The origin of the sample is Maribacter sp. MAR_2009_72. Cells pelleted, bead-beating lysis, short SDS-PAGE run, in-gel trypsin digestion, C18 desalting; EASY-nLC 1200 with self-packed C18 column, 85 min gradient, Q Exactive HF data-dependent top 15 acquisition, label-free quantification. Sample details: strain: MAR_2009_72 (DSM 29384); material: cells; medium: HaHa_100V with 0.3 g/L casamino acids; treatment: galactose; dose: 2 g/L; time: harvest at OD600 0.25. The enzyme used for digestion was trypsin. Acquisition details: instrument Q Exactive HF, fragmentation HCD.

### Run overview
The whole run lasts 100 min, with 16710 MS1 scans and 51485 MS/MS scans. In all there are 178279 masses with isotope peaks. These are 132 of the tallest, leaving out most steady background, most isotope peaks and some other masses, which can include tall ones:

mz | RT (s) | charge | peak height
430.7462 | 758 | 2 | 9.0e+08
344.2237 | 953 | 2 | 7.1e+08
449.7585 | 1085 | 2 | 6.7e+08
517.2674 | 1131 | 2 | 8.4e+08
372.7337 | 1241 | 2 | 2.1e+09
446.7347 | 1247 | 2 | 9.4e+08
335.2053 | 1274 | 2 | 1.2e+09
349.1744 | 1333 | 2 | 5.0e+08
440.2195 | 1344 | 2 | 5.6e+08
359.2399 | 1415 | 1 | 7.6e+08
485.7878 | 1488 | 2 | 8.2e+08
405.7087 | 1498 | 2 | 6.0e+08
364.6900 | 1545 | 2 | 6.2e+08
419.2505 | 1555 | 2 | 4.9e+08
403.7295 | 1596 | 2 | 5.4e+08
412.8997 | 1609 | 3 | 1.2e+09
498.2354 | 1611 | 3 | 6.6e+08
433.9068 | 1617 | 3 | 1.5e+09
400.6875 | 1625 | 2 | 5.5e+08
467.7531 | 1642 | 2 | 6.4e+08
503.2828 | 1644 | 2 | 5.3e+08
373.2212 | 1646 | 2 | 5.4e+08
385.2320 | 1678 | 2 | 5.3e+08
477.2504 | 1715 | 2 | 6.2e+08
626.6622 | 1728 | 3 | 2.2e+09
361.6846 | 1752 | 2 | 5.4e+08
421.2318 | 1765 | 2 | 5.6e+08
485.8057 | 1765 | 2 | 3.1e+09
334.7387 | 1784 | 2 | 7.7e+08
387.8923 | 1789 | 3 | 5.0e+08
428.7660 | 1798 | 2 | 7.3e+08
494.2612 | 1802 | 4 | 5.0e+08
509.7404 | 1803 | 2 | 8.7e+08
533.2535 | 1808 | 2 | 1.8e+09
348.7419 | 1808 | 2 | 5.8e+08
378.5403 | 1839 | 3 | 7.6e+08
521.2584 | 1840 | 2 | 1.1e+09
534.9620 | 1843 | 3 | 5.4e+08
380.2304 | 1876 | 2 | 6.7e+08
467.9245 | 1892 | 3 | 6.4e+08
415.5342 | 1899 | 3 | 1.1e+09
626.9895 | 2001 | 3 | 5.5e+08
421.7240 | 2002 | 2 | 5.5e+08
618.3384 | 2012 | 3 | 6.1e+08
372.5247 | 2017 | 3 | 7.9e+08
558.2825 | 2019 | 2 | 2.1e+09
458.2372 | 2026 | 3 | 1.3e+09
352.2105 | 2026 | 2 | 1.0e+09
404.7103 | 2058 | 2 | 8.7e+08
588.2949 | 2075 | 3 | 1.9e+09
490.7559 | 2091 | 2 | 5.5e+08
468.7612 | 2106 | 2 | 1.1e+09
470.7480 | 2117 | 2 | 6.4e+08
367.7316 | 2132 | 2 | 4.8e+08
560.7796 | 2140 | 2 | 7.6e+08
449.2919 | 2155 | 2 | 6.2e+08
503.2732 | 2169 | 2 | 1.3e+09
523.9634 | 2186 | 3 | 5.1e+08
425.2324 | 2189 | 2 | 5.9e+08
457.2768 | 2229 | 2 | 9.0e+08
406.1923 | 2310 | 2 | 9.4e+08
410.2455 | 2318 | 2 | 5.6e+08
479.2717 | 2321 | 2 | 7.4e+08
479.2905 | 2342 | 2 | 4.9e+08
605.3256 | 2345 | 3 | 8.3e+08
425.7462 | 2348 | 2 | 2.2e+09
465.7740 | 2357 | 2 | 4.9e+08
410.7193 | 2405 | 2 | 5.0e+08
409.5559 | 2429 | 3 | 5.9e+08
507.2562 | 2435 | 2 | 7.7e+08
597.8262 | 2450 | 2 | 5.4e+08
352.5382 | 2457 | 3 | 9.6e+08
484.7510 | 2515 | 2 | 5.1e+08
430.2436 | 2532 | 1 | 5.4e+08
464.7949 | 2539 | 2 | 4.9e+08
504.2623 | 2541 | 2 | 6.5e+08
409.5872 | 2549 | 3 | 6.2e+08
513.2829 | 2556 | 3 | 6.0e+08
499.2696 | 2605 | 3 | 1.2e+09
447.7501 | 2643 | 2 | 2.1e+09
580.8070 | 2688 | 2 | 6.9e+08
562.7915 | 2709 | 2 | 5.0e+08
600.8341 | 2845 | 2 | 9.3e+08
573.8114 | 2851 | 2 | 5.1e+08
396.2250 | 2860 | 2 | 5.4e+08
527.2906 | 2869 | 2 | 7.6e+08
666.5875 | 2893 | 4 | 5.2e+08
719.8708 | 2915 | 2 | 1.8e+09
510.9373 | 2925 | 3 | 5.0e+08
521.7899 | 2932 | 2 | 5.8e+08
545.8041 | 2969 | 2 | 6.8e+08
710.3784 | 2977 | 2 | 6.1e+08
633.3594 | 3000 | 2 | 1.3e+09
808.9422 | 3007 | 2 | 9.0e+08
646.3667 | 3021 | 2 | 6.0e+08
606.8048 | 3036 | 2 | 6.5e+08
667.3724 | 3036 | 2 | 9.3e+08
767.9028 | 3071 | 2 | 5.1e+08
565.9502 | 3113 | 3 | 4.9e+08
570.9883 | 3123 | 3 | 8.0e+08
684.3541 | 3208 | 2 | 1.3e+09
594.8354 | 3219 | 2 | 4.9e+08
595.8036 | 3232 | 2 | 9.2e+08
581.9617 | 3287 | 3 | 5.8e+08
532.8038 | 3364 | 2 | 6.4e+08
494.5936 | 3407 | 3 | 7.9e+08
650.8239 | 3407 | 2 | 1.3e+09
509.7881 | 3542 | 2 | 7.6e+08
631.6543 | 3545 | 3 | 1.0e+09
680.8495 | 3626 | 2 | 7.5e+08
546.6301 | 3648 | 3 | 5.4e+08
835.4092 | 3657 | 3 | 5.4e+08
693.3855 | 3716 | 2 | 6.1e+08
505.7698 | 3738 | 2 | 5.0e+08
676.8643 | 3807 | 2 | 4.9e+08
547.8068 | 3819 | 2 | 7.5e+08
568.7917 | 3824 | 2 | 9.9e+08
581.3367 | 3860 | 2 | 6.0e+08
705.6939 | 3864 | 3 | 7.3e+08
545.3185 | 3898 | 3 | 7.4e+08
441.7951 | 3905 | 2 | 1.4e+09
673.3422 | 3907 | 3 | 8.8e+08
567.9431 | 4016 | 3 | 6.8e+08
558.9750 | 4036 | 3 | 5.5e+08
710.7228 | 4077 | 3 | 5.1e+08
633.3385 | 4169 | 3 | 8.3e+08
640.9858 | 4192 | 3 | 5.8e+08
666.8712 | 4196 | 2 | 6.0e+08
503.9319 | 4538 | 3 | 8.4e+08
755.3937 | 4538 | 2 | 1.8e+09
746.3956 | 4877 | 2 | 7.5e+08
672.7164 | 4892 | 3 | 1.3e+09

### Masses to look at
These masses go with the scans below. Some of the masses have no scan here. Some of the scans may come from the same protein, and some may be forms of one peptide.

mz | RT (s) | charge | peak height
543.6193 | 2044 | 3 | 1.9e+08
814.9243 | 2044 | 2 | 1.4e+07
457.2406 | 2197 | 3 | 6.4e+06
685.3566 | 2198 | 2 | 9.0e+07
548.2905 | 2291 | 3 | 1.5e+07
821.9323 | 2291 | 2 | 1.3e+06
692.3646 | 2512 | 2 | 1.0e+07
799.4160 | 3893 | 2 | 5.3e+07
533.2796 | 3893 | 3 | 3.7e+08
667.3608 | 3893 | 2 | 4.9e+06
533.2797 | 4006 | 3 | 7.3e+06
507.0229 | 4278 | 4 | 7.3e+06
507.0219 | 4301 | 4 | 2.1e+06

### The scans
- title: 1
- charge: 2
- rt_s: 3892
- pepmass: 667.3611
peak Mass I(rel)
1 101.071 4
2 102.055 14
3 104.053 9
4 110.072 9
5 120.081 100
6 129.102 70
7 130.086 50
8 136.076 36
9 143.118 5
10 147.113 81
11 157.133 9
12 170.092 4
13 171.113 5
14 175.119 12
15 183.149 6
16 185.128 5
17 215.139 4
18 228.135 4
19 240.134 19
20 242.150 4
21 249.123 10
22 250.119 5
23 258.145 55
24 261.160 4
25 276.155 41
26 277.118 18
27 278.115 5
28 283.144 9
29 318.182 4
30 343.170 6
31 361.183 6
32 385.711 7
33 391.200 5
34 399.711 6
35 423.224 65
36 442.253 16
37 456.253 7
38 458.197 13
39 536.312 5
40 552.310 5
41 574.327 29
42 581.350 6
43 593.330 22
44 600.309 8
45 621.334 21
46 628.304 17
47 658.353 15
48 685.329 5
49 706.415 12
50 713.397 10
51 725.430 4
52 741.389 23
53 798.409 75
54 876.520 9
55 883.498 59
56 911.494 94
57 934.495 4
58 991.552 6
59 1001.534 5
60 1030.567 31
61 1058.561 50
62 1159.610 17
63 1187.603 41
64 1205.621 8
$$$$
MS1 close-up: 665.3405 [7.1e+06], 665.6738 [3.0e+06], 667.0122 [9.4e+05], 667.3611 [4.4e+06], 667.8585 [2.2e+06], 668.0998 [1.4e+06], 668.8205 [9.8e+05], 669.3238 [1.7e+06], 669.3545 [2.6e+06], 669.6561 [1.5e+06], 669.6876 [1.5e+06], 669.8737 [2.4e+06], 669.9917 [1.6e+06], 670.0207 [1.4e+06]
Annotation: y1 147.113, y2 276.155, y3 423.224, y4 536.312, y5 593.330, y6 706.415, y8 876.520, y9 991.552, y10 2+ 574.327, b3 343.170, b4 458.197, b6 628.304, b7 741.389, b8 798.409, b8 2+ 399.711, b9 911.494, b9 2+ 456.253, b10 1058.561, b11 1187.603, y1-H2O 129.102, y1-NH3 130.086, y2-H2O 258.145, b8-NH3 2+ 391.200, a6 600.309, a7 713.397, a9 883.498, a10 1030.567, a11 1159.610, prec-H2O 2+ 658.353, int(GI-CO) 143.118, int(GI) 171.113, int(FE-CO) 249.123, int(IF) 261.160, int(FE) 277.118, int(GIF) 318.182, imm. E 102.055, imm. F 120.081
Likeliest peptide: ADRDGILGIFEK [99%]
Protein: Aconitate hydratase A (SAMN05192540_2338, A0A1H4PQ24, Maribacter dokdonensis)

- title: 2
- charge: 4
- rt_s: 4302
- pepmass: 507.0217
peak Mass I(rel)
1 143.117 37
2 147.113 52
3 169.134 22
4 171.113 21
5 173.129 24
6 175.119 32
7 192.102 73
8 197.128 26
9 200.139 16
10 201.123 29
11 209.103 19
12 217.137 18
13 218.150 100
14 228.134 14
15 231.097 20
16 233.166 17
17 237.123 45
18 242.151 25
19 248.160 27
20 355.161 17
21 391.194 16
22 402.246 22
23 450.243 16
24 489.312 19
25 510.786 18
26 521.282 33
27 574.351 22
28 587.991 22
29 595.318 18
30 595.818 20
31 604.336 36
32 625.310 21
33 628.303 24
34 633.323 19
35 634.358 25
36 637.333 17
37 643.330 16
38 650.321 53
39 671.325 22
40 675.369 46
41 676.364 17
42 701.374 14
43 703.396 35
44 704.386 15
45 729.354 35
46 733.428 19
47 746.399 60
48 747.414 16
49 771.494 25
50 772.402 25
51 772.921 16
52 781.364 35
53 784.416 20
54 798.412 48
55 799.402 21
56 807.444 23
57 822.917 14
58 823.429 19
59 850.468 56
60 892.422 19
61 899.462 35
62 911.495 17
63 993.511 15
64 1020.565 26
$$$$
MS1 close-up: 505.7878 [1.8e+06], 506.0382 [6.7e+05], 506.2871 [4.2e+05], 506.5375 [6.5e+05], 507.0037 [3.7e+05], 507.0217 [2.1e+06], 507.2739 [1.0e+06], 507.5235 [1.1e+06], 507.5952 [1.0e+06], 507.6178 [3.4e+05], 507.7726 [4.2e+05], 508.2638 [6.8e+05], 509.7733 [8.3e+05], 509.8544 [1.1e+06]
Annotation: y1 147.113, y2 218.150, y5 574.351, y6 703.396, y7 850.468, y9 1020.565, y9 2+ 510.786, b8 892.422, y2-H2O 200.139, y2-NH3 201.123, y13-NH3 2+ 701.374, a2 237.123
Likeliest peptide: YTADRDGILGIFEKLDAK [90%]
Protein: Aconitate hydratase A (SAMN05192540_2338, A0A1H4PQ24, Maribacter dokdonensis)
Probably co-isolated: AVTPEQIMEAFQR (3+), giving b2 171.113, y1 175.119, y3 450.243, y4 521.282, y5 650.321, y6 781.364

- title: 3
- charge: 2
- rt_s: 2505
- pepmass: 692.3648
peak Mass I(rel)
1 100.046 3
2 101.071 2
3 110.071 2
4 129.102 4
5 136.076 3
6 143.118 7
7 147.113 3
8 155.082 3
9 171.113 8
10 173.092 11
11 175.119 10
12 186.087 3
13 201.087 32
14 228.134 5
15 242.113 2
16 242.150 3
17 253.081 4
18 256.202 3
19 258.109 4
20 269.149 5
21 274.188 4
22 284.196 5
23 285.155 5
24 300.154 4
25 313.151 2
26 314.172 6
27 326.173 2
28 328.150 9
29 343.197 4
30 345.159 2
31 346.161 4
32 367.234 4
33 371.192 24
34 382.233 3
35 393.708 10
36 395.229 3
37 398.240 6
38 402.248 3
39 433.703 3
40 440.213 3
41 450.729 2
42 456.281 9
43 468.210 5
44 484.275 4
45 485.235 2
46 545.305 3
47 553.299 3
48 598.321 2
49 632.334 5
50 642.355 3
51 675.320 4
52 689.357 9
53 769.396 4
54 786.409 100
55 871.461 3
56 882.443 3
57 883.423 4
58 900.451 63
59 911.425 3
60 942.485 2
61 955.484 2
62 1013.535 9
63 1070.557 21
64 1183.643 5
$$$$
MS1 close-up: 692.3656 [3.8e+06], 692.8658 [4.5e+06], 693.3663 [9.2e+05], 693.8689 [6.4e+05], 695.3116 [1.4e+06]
Annotation: y1 175.119, y2 274.188, y3 402.248, y4 545.305, y5 632.334, y6 689.357, y7 786.409, y7 2+ 393.708, y8 900.451, y8 2+ 450.729, y9 1013.535, y10 1070.557, y11 1183.643, b2 201.087, b3 314.172, b4 371.192, b5 484.275, b6 598.321, y8-H2O 882.443, y8-NH3 883.423, a2 173.092, a4 343.197, a5 456.281, int(LG-CO) 143.118, int(PG) 155.082, int(LG) 171.113, int(IN) 228.134, int(PGS) 242.113, int(LGI) 284.196, int(GIN) 285.155, int(ELG) 300.154, int(LGIN) 398.240, imm. Q 101.071
Likeliest peptide: AELGINPGSE[Methyl]QVR [90%]
Protein: Aconitate hydratase A (SAMN05192540_2338, A0A1H4PQ24, Maribacter dokdonensis)

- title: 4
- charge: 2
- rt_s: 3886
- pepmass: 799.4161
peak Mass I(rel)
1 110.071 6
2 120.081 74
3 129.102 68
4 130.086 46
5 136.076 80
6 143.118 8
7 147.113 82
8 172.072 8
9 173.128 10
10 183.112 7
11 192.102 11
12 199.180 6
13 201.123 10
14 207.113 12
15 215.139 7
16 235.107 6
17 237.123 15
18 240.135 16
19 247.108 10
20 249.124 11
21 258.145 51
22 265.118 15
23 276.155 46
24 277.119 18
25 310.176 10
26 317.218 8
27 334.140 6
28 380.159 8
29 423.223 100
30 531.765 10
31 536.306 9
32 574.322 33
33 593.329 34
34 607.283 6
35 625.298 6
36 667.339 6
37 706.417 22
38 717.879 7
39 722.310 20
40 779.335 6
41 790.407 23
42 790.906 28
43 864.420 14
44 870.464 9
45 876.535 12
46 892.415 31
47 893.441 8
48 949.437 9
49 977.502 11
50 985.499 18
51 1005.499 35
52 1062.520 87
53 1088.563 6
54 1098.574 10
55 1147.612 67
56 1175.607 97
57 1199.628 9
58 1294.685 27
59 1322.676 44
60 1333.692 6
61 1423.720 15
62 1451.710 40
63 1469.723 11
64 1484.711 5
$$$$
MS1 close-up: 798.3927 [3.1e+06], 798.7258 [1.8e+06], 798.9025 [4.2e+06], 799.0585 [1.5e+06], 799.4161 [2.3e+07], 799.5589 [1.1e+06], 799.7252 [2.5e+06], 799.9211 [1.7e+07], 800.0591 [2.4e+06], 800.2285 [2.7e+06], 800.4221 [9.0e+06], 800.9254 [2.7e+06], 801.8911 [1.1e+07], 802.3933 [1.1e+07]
Compared with scan 1, the neutral mass is about 264.11 Da heavier. The two peak together, so the shorter may have broken off the longer in the ion source. The peaks in common include scan 1's y1, y2, y3, y4, y5, y6 and y10 2+. Shifted by that mass: that scan's b3 to 607.283 (b5 here), b4 to 722.310 (b6 here), b6 to 892.415 (b8 here), b7 to 1005.499 (b9 here), b8 to 1062.520 (b10 here).
Annotation: y1 147.113, y2 276.155, y3 423.223, y4 536.306, y5 593.329, y6 706.417, y10 2+ 574.322, y13 2+ 717.879, b2 265.118, b5 607.283, b6 722.310, b7 779.335, b8 892.415, b9 1005.499, b10 1062.520, b10 2+ 531.765, b11 1175.607, b12 1322.676, b13 1451.710, y1-H2O 129.102, y1-NH3 130.086, y2-H2O 258.145, b2-H2O 247.108, a2 237.123, a8 864.420, a9 977.502, a11 1147.612, a12 1294.685, a13 1423.720, prec-H2O 2+ 790.407, prec-NH3 2+ 790.906, int(FE-CO) 249.124, int(FE) 277.119, imm. F 120.081, imm. Y 136.076
Likeliest peptide: YTADRDGILGIFEK [99%]
Protein: Aconitate hydratase A (SAMN05192540_2338, A0A1H4PQ24, Maribacter dokdonensis)

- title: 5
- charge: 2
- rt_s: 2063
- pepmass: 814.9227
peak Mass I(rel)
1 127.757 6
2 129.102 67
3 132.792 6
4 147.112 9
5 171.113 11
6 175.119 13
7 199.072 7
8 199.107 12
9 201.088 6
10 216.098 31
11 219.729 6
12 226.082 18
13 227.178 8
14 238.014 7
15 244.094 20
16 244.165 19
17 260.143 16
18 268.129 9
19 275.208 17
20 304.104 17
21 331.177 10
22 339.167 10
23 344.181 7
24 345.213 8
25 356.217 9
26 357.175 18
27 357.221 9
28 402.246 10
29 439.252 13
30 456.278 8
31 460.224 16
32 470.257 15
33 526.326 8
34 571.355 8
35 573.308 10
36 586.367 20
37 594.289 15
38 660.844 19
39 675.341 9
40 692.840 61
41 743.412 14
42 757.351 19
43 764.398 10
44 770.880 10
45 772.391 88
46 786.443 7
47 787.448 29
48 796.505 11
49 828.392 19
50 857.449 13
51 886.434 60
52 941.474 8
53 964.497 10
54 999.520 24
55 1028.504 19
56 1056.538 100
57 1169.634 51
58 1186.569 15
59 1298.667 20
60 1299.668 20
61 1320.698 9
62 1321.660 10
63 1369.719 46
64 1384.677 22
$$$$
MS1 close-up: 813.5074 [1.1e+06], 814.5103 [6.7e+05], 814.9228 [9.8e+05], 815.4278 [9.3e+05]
Annotation: y1 175.119, y3 402.246, y6 675.341, y7 772.391, y8 886.434, y9 999.520, y10 1056.538, y11 1169.634, y12 1298.667, y13 1369.719, b2 260.143, b3 331.177, b4 460.224, b5 573.308, b7 743.412, b8 857.449, int(LG) 171.113, int(AE) 201.088, int(EQV-H2O) 339.167, int(EQV) 357.175, y12 M+1 1299.668
Likeliest peptide: MKAELGINPGSEQVR [99%]
Protein: Aconitate hydratase A (SAMN05192540_2338, A0A1H4PQ24, Maribacter dokdonensis)

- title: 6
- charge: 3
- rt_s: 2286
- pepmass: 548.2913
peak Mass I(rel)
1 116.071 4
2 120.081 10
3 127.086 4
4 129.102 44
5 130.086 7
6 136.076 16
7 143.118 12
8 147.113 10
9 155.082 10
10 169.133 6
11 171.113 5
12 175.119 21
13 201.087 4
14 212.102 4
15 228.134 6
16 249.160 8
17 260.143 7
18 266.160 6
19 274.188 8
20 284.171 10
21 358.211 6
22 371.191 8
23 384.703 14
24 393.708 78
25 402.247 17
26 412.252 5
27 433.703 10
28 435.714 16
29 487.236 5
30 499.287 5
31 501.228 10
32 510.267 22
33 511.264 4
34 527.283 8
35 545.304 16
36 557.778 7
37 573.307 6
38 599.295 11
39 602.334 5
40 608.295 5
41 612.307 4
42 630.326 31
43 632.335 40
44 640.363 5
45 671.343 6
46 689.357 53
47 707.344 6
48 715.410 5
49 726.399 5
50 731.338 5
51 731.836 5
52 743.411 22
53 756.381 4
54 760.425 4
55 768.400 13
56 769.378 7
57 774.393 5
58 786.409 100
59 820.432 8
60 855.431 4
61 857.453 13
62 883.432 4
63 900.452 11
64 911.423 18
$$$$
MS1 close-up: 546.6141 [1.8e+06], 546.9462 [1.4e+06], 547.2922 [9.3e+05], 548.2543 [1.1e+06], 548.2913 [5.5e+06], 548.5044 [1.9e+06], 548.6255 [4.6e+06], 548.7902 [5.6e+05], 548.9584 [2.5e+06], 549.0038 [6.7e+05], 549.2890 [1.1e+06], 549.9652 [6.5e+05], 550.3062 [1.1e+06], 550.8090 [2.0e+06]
Compared with scan 5, this peptide measures about 14.02 Da heavier. Recurring here: scan 5's b2, b5, b7, b8, y1 and y3. Moved by the same mass: scan 5's y6 to 689.357, y7 to 786.409, y8 to 900.452.
Annotation: y1 175.119, y2 274.188, y3 402.247, y4 545.304, y5 632.335, y6 689.357, y7 786.409, y7 2+ 393.708, y8 900.452, b2 260.143, b5 573.307, b6 630.326, b7 743.411, b8 857.453, y6-H2O 671.343, y7-H2O 768.400, y7-NH3 769.378, y7-H2O 2+ 384.703, y8-NH3 883.432, a6 602.334, int(PG-CO) 127.086, int(LG-CO) 143.118, int(PG) 155.082, int(LG) 171.113, int(AE) 201.087, int(NP) 212.102, int(IN) 228.134, int(E[Methyl]QV) 371.191
Likeliest peptide: MKAELGINPGSE[Methyl]QVR [90%]
Protein: Aconitate hydratase A (SAMN05192540_2338, A0A1H4PQ24, Maribacter dokdonensis)

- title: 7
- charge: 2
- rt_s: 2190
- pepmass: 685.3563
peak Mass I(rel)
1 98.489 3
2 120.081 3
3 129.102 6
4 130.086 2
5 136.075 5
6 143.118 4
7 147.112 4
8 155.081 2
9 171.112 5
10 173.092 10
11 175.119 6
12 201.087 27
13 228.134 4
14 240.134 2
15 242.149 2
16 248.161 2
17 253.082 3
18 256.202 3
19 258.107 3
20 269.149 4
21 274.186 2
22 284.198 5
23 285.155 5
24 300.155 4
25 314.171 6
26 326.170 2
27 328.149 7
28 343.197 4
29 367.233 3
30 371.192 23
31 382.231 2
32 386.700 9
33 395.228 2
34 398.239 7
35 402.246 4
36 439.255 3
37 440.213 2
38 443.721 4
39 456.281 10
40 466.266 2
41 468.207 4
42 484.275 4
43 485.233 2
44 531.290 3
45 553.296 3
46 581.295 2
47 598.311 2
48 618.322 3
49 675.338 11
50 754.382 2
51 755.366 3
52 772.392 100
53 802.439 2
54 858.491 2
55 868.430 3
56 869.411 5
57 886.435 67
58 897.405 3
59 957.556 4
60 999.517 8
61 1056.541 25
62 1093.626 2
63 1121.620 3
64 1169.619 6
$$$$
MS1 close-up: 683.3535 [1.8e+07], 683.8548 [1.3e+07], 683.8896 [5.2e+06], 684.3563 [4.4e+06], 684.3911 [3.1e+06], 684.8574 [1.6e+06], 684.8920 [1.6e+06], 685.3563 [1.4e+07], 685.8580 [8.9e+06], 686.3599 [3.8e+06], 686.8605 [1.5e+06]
Compared with scan 3, the neutral mass is about 14.02 Da lighter. Recurring here: that scan's b2, b3, b4, b5, y1, y2 and y3. Shifted by that mass, divided by the ion's charge: scan 3's y4 to 531.290, y5 to 618.322, y6 to 675.338, y7 to 772.392, y7 2+ to 386.700.
Annotation: y1 175.119, y2 274.186, y3 402.246, y4 531.290, y5 618.322, y6 675.338, y7 772.392, y7 2+ 386.700, y8 886.435, y8 2+ 443.721, y9 999.517, y10 1056.541, y11 1169.619, b2 201.087, b3 314.171, b4 371.192, b5 484.275, y7-H2O 754.382, y7-NH3 755.366, y8-H2O 868.430, y8-NH3 869.411, b5-H2O 466.266, b6-NH3 581.295, a2 173.092, a4 343.197, a5 456.281, int(LG-CO) 143.118, int(PG) 155.081, int(LG) 171.112, int(IN) 228.134, int(EQ) 258.107, int(LGI) 284.198, int(GIN) 285.155, int(ELG) 300.155, int(LGIN) 398.239
Likeliest peptide: AELGINPGSEQVR [99%]
Protein: Aconitate hydratase A (SAMN05192540_2338, A0A1H4PQ24, Maribacter dokdonensis)

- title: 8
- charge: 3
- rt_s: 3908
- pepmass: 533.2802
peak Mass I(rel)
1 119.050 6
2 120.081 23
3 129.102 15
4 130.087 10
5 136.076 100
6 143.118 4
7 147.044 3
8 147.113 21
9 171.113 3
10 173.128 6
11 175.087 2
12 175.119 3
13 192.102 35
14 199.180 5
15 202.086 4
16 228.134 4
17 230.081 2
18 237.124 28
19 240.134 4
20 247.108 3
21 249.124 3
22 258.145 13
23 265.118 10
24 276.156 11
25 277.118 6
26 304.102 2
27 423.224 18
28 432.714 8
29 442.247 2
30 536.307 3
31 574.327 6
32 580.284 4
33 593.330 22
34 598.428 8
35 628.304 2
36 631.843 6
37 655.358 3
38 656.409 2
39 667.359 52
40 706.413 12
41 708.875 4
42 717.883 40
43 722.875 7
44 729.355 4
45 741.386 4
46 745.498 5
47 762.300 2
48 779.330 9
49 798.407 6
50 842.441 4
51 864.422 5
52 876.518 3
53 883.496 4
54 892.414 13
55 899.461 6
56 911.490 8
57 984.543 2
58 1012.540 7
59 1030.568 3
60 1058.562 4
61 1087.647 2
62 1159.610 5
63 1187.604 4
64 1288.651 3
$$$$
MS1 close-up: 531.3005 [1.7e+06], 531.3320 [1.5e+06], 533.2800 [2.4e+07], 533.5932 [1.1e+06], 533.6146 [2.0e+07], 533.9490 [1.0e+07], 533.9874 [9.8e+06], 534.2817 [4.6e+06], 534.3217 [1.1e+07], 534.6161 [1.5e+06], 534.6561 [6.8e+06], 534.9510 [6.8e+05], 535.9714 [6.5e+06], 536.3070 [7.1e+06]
The same neutral mass as scan 4, in a different charge state and at about the same time. The peaks in common include that scan's y1, y2, y3, y4, y5, y6, y10 2+ and y13 2+.
Annotation: y1 147.113, y2 276.156, y3 423.224, y4 536.307, y5 593.330, y6 706.413, y8 876.518, y10 2+ 574.327, y11 2+ 631.843, y12 2+ 667.359, y13 2+ 717.883, b2 265.118, b7 779.330, b8 892.414, y1-H2O 129.102, y1-NH3 130.087, y2-H2O 258.145, y13-H2O 2+ 708.875, b2-H2O 247.108, b7-NH3 762.300, a2 237.124, a8 864.422, int(GI-CO) 143.118, int(GI) 171.113, int(FE-CO) 249.124, int(FE) 277.118, imm. F 120.081, imm. Y 136.076
Likeliest peptide: YTADRDGILGIFEK [99%]
Protein: Aconitate hydratase A (SAMN05192540_2338, A0A1H4PQ24, Maribacter dokdonensis)

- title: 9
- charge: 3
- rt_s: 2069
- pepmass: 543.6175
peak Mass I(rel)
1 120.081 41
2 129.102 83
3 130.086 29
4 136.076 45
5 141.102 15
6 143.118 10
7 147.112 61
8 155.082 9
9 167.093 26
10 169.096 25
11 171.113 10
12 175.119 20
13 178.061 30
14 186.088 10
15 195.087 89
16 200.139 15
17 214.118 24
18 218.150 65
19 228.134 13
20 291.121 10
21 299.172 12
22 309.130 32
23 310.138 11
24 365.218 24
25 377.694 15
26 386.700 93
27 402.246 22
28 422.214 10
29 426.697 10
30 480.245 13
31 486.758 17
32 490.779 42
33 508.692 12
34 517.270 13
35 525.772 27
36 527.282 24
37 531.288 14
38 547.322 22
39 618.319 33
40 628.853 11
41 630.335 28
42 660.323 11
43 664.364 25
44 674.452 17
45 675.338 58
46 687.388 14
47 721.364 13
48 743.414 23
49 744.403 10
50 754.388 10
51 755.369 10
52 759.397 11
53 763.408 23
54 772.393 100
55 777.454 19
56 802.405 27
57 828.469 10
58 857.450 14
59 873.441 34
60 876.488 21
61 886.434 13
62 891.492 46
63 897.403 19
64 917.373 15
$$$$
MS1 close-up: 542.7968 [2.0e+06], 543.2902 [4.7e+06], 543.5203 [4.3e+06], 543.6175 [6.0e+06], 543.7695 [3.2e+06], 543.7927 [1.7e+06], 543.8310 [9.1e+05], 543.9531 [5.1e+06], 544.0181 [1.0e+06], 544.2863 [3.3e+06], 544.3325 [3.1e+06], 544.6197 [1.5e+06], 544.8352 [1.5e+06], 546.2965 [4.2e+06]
The same neutral mass as scan 5, at another charge and at about the same time. The peaks in common include scan 5's b7, b8, y1, y3, y6, y7 and y8.
Annotation: y1 175.119, y3 402.246, y4 531.288, y5 618.319, y6 675.338, y7 772.393, y7 2+ 386.700, y8 886.434, b6 630.335, b7 743.414, b8 857.450, y7-H2O 754.388, y7-NH3 755.369, y7-H2O 2+ 377.694
Likeliest peptide: MKAELGINPGSEQVR [99%]
Protein: Aconitate hydratase A (SAMN05192540_2338, A0A1H4PQ24, Maribacter dokdonensis)

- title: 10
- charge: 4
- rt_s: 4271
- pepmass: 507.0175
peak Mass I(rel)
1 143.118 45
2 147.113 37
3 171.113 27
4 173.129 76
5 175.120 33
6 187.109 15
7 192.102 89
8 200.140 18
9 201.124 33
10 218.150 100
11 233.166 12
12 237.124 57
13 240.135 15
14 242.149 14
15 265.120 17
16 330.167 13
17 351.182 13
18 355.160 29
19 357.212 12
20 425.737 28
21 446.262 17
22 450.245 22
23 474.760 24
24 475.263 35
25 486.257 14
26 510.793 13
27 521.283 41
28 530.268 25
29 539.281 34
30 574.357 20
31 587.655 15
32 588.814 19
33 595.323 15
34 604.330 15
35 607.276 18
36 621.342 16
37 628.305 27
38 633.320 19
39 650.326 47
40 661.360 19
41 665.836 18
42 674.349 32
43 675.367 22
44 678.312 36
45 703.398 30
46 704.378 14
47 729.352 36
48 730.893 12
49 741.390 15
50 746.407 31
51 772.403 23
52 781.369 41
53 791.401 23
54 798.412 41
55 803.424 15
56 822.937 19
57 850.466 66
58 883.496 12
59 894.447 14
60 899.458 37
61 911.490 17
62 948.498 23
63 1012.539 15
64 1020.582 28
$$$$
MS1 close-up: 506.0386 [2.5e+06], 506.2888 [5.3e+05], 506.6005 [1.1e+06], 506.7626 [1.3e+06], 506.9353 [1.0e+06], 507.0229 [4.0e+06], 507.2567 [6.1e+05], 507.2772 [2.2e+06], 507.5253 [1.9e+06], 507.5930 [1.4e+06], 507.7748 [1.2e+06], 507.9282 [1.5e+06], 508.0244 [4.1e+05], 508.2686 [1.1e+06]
Same precursor as scan 2. Shared peaks include that scan's y1, y2, y5, y6, y7, y9 and y9 2+.
Annotation: y1 147.113, y2 218.150, y4 446.262, y5 574.357, y6 703.398, y7 850.466, y7 2+ 425.737, y9 1020.582, y9 2+ 510.793, y16 3+ 587.655, y17 3+ 621.342, b2 265.120, b5 607.276, y2-H2O 200.140, y2-NH3 201.124, a2 237.124, int(KLD) 357.212, int(EKLD) 486.257
Likeliest peptide: YTADRDGILGIFEKLDAK [90%]
Protein: Aconitate hydratase A (SAMN05192540_2338, A0A1H4PQ24, Maribacter dokdonensis)
Probably co-isolated: AVTPEQIMEAFQR (3+), giving b2 171.113, y1 175.120, y3 450.245, y4 521.283, y5 650.326, y6 781.369, y7 894.447

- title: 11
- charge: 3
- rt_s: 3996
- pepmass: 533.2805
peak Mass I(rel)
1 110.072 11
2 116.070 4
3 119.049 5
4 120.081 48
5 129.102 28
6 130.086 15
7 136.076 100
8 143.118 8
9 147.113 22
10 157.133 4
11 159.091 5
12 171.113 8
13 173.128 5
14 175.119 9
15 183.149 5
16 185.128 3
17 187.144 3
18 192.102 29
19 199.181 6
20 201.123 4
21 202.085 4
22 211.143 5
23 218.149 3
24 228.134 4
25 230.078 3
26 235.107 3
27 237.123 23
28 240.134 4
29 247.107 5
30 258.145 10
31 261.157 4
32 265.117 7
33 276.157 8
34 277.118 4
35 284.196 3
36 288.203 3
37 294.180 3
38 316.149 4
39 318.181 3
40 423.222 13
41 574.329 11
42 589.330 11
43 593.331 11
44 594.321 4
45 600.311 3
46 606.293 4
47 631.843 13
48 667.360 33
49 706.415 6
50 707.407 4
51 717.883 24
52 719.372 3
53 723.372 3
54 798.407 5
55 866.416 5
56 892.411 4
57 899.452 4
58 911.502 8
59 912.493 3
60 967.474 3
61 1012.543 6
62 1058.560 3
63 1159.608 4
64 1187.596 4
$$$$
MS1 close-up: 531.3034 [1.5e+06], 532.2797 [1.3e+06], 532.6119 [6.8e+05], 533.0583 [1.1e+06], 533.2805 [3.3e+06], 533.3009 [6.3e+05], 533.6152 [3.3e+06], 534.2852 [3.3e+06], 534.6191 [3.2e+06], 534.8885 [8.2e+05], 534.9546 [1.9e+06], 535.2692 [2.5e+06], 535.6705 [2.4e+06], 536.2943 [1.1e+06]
Same precursor as scan 8. Recurring here: scan 8's y2, y3, y5, y6, y10 2+, y11 2+, y12 2+ and y13 2+.
Annotation: y1 147.113, y2 276.157, y3 423.222, y5 593.331, y6 706.415, y10 2+ 574.329, y11 2+ 631.843, y12 2+ 667.360, y13 2+ 717.883, b2 265.117, b8 892.411, y1-H2O 129.102, y1-NH3 130.086, y2-H2O 258.145, b2-H2O 247.107, a2 237.123, int(GI-CO) 143.118, int(GI) 171.113, int(FE) 277.118, int(GIL) 284.196, int(GIF) 318.181, imm. F 120.081, imm. Y 136.076
Likeliest peptide: YTADRDGILGIFEK [99%]
Protein: Aconitate hydratase A (SAMN05192540_2338, A0A1H4PQ24, Maribacter dokdonensis)

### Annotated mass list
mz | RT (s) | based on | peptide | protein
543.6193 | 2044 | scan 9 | MKAELGINPGSEQVR | Aconitate hydratase A (A0A1H4PQ24)
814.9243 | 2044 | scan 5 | MKAELGINPGSEQVR | Aconitate hydratase A (A0A1H4PQ24)
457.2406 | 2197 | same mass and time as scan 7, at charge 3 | AELGINPGSEQVR | Aconitate hydratase A (A0A1H4PQ24)
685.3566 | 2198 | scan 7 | AELGINPGSEQVR | Aconitate hydratase A (A0A1H4PQ24)
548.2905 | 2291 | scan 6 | MKAELGINPGSE[Methyl]QVR | Aconitate hydratase A (A0A1H4PQ24)
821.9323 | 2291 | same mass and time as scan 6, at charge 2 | MKAELGINPGSE[Methyl]QVR | Aconitate hydratase A (A0A1H4PQ24)
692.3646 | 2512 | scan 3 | AELGINPGSE[Methyl]QVR | Aconitate hydratase A (A0A1H4PQ24)
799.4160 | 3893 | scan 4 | YTADRDGILGIFEK | Aconitate hydratase A (A0A1H4PQ24)
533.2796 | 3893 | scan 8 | YTADRDGILGIFEK | Aconitate hydratase A (A0A1H4PQ24)
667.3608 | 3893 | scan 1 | ADRDGILGIFEK | Aconitate hydratase A (A0A1H4PQ24)
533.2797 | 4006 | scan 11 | YTADRDGILGIFEK | Aconitate hydratase A (A0A1H4PQ24)
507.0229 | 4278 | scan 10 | YTADRDGILGIFEKLDAK | Aconitate hydratase A (A0A1H4PQ24)
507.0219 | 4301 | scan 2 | YTADRDGILGIFEKLDAK | Aconitate hydratase A (A0A1H4PQ24)

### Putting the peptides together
- Scans 1, 2, 3, 4, 5, 6, 7, 8, 9, 10 and 11: 5 peptides of Aconitate hydratase A (SAMN05192540_2338, A0A1H4PQ24, Maribacter dokdonensis). These scans cover residues 385-417 of its 757 residues.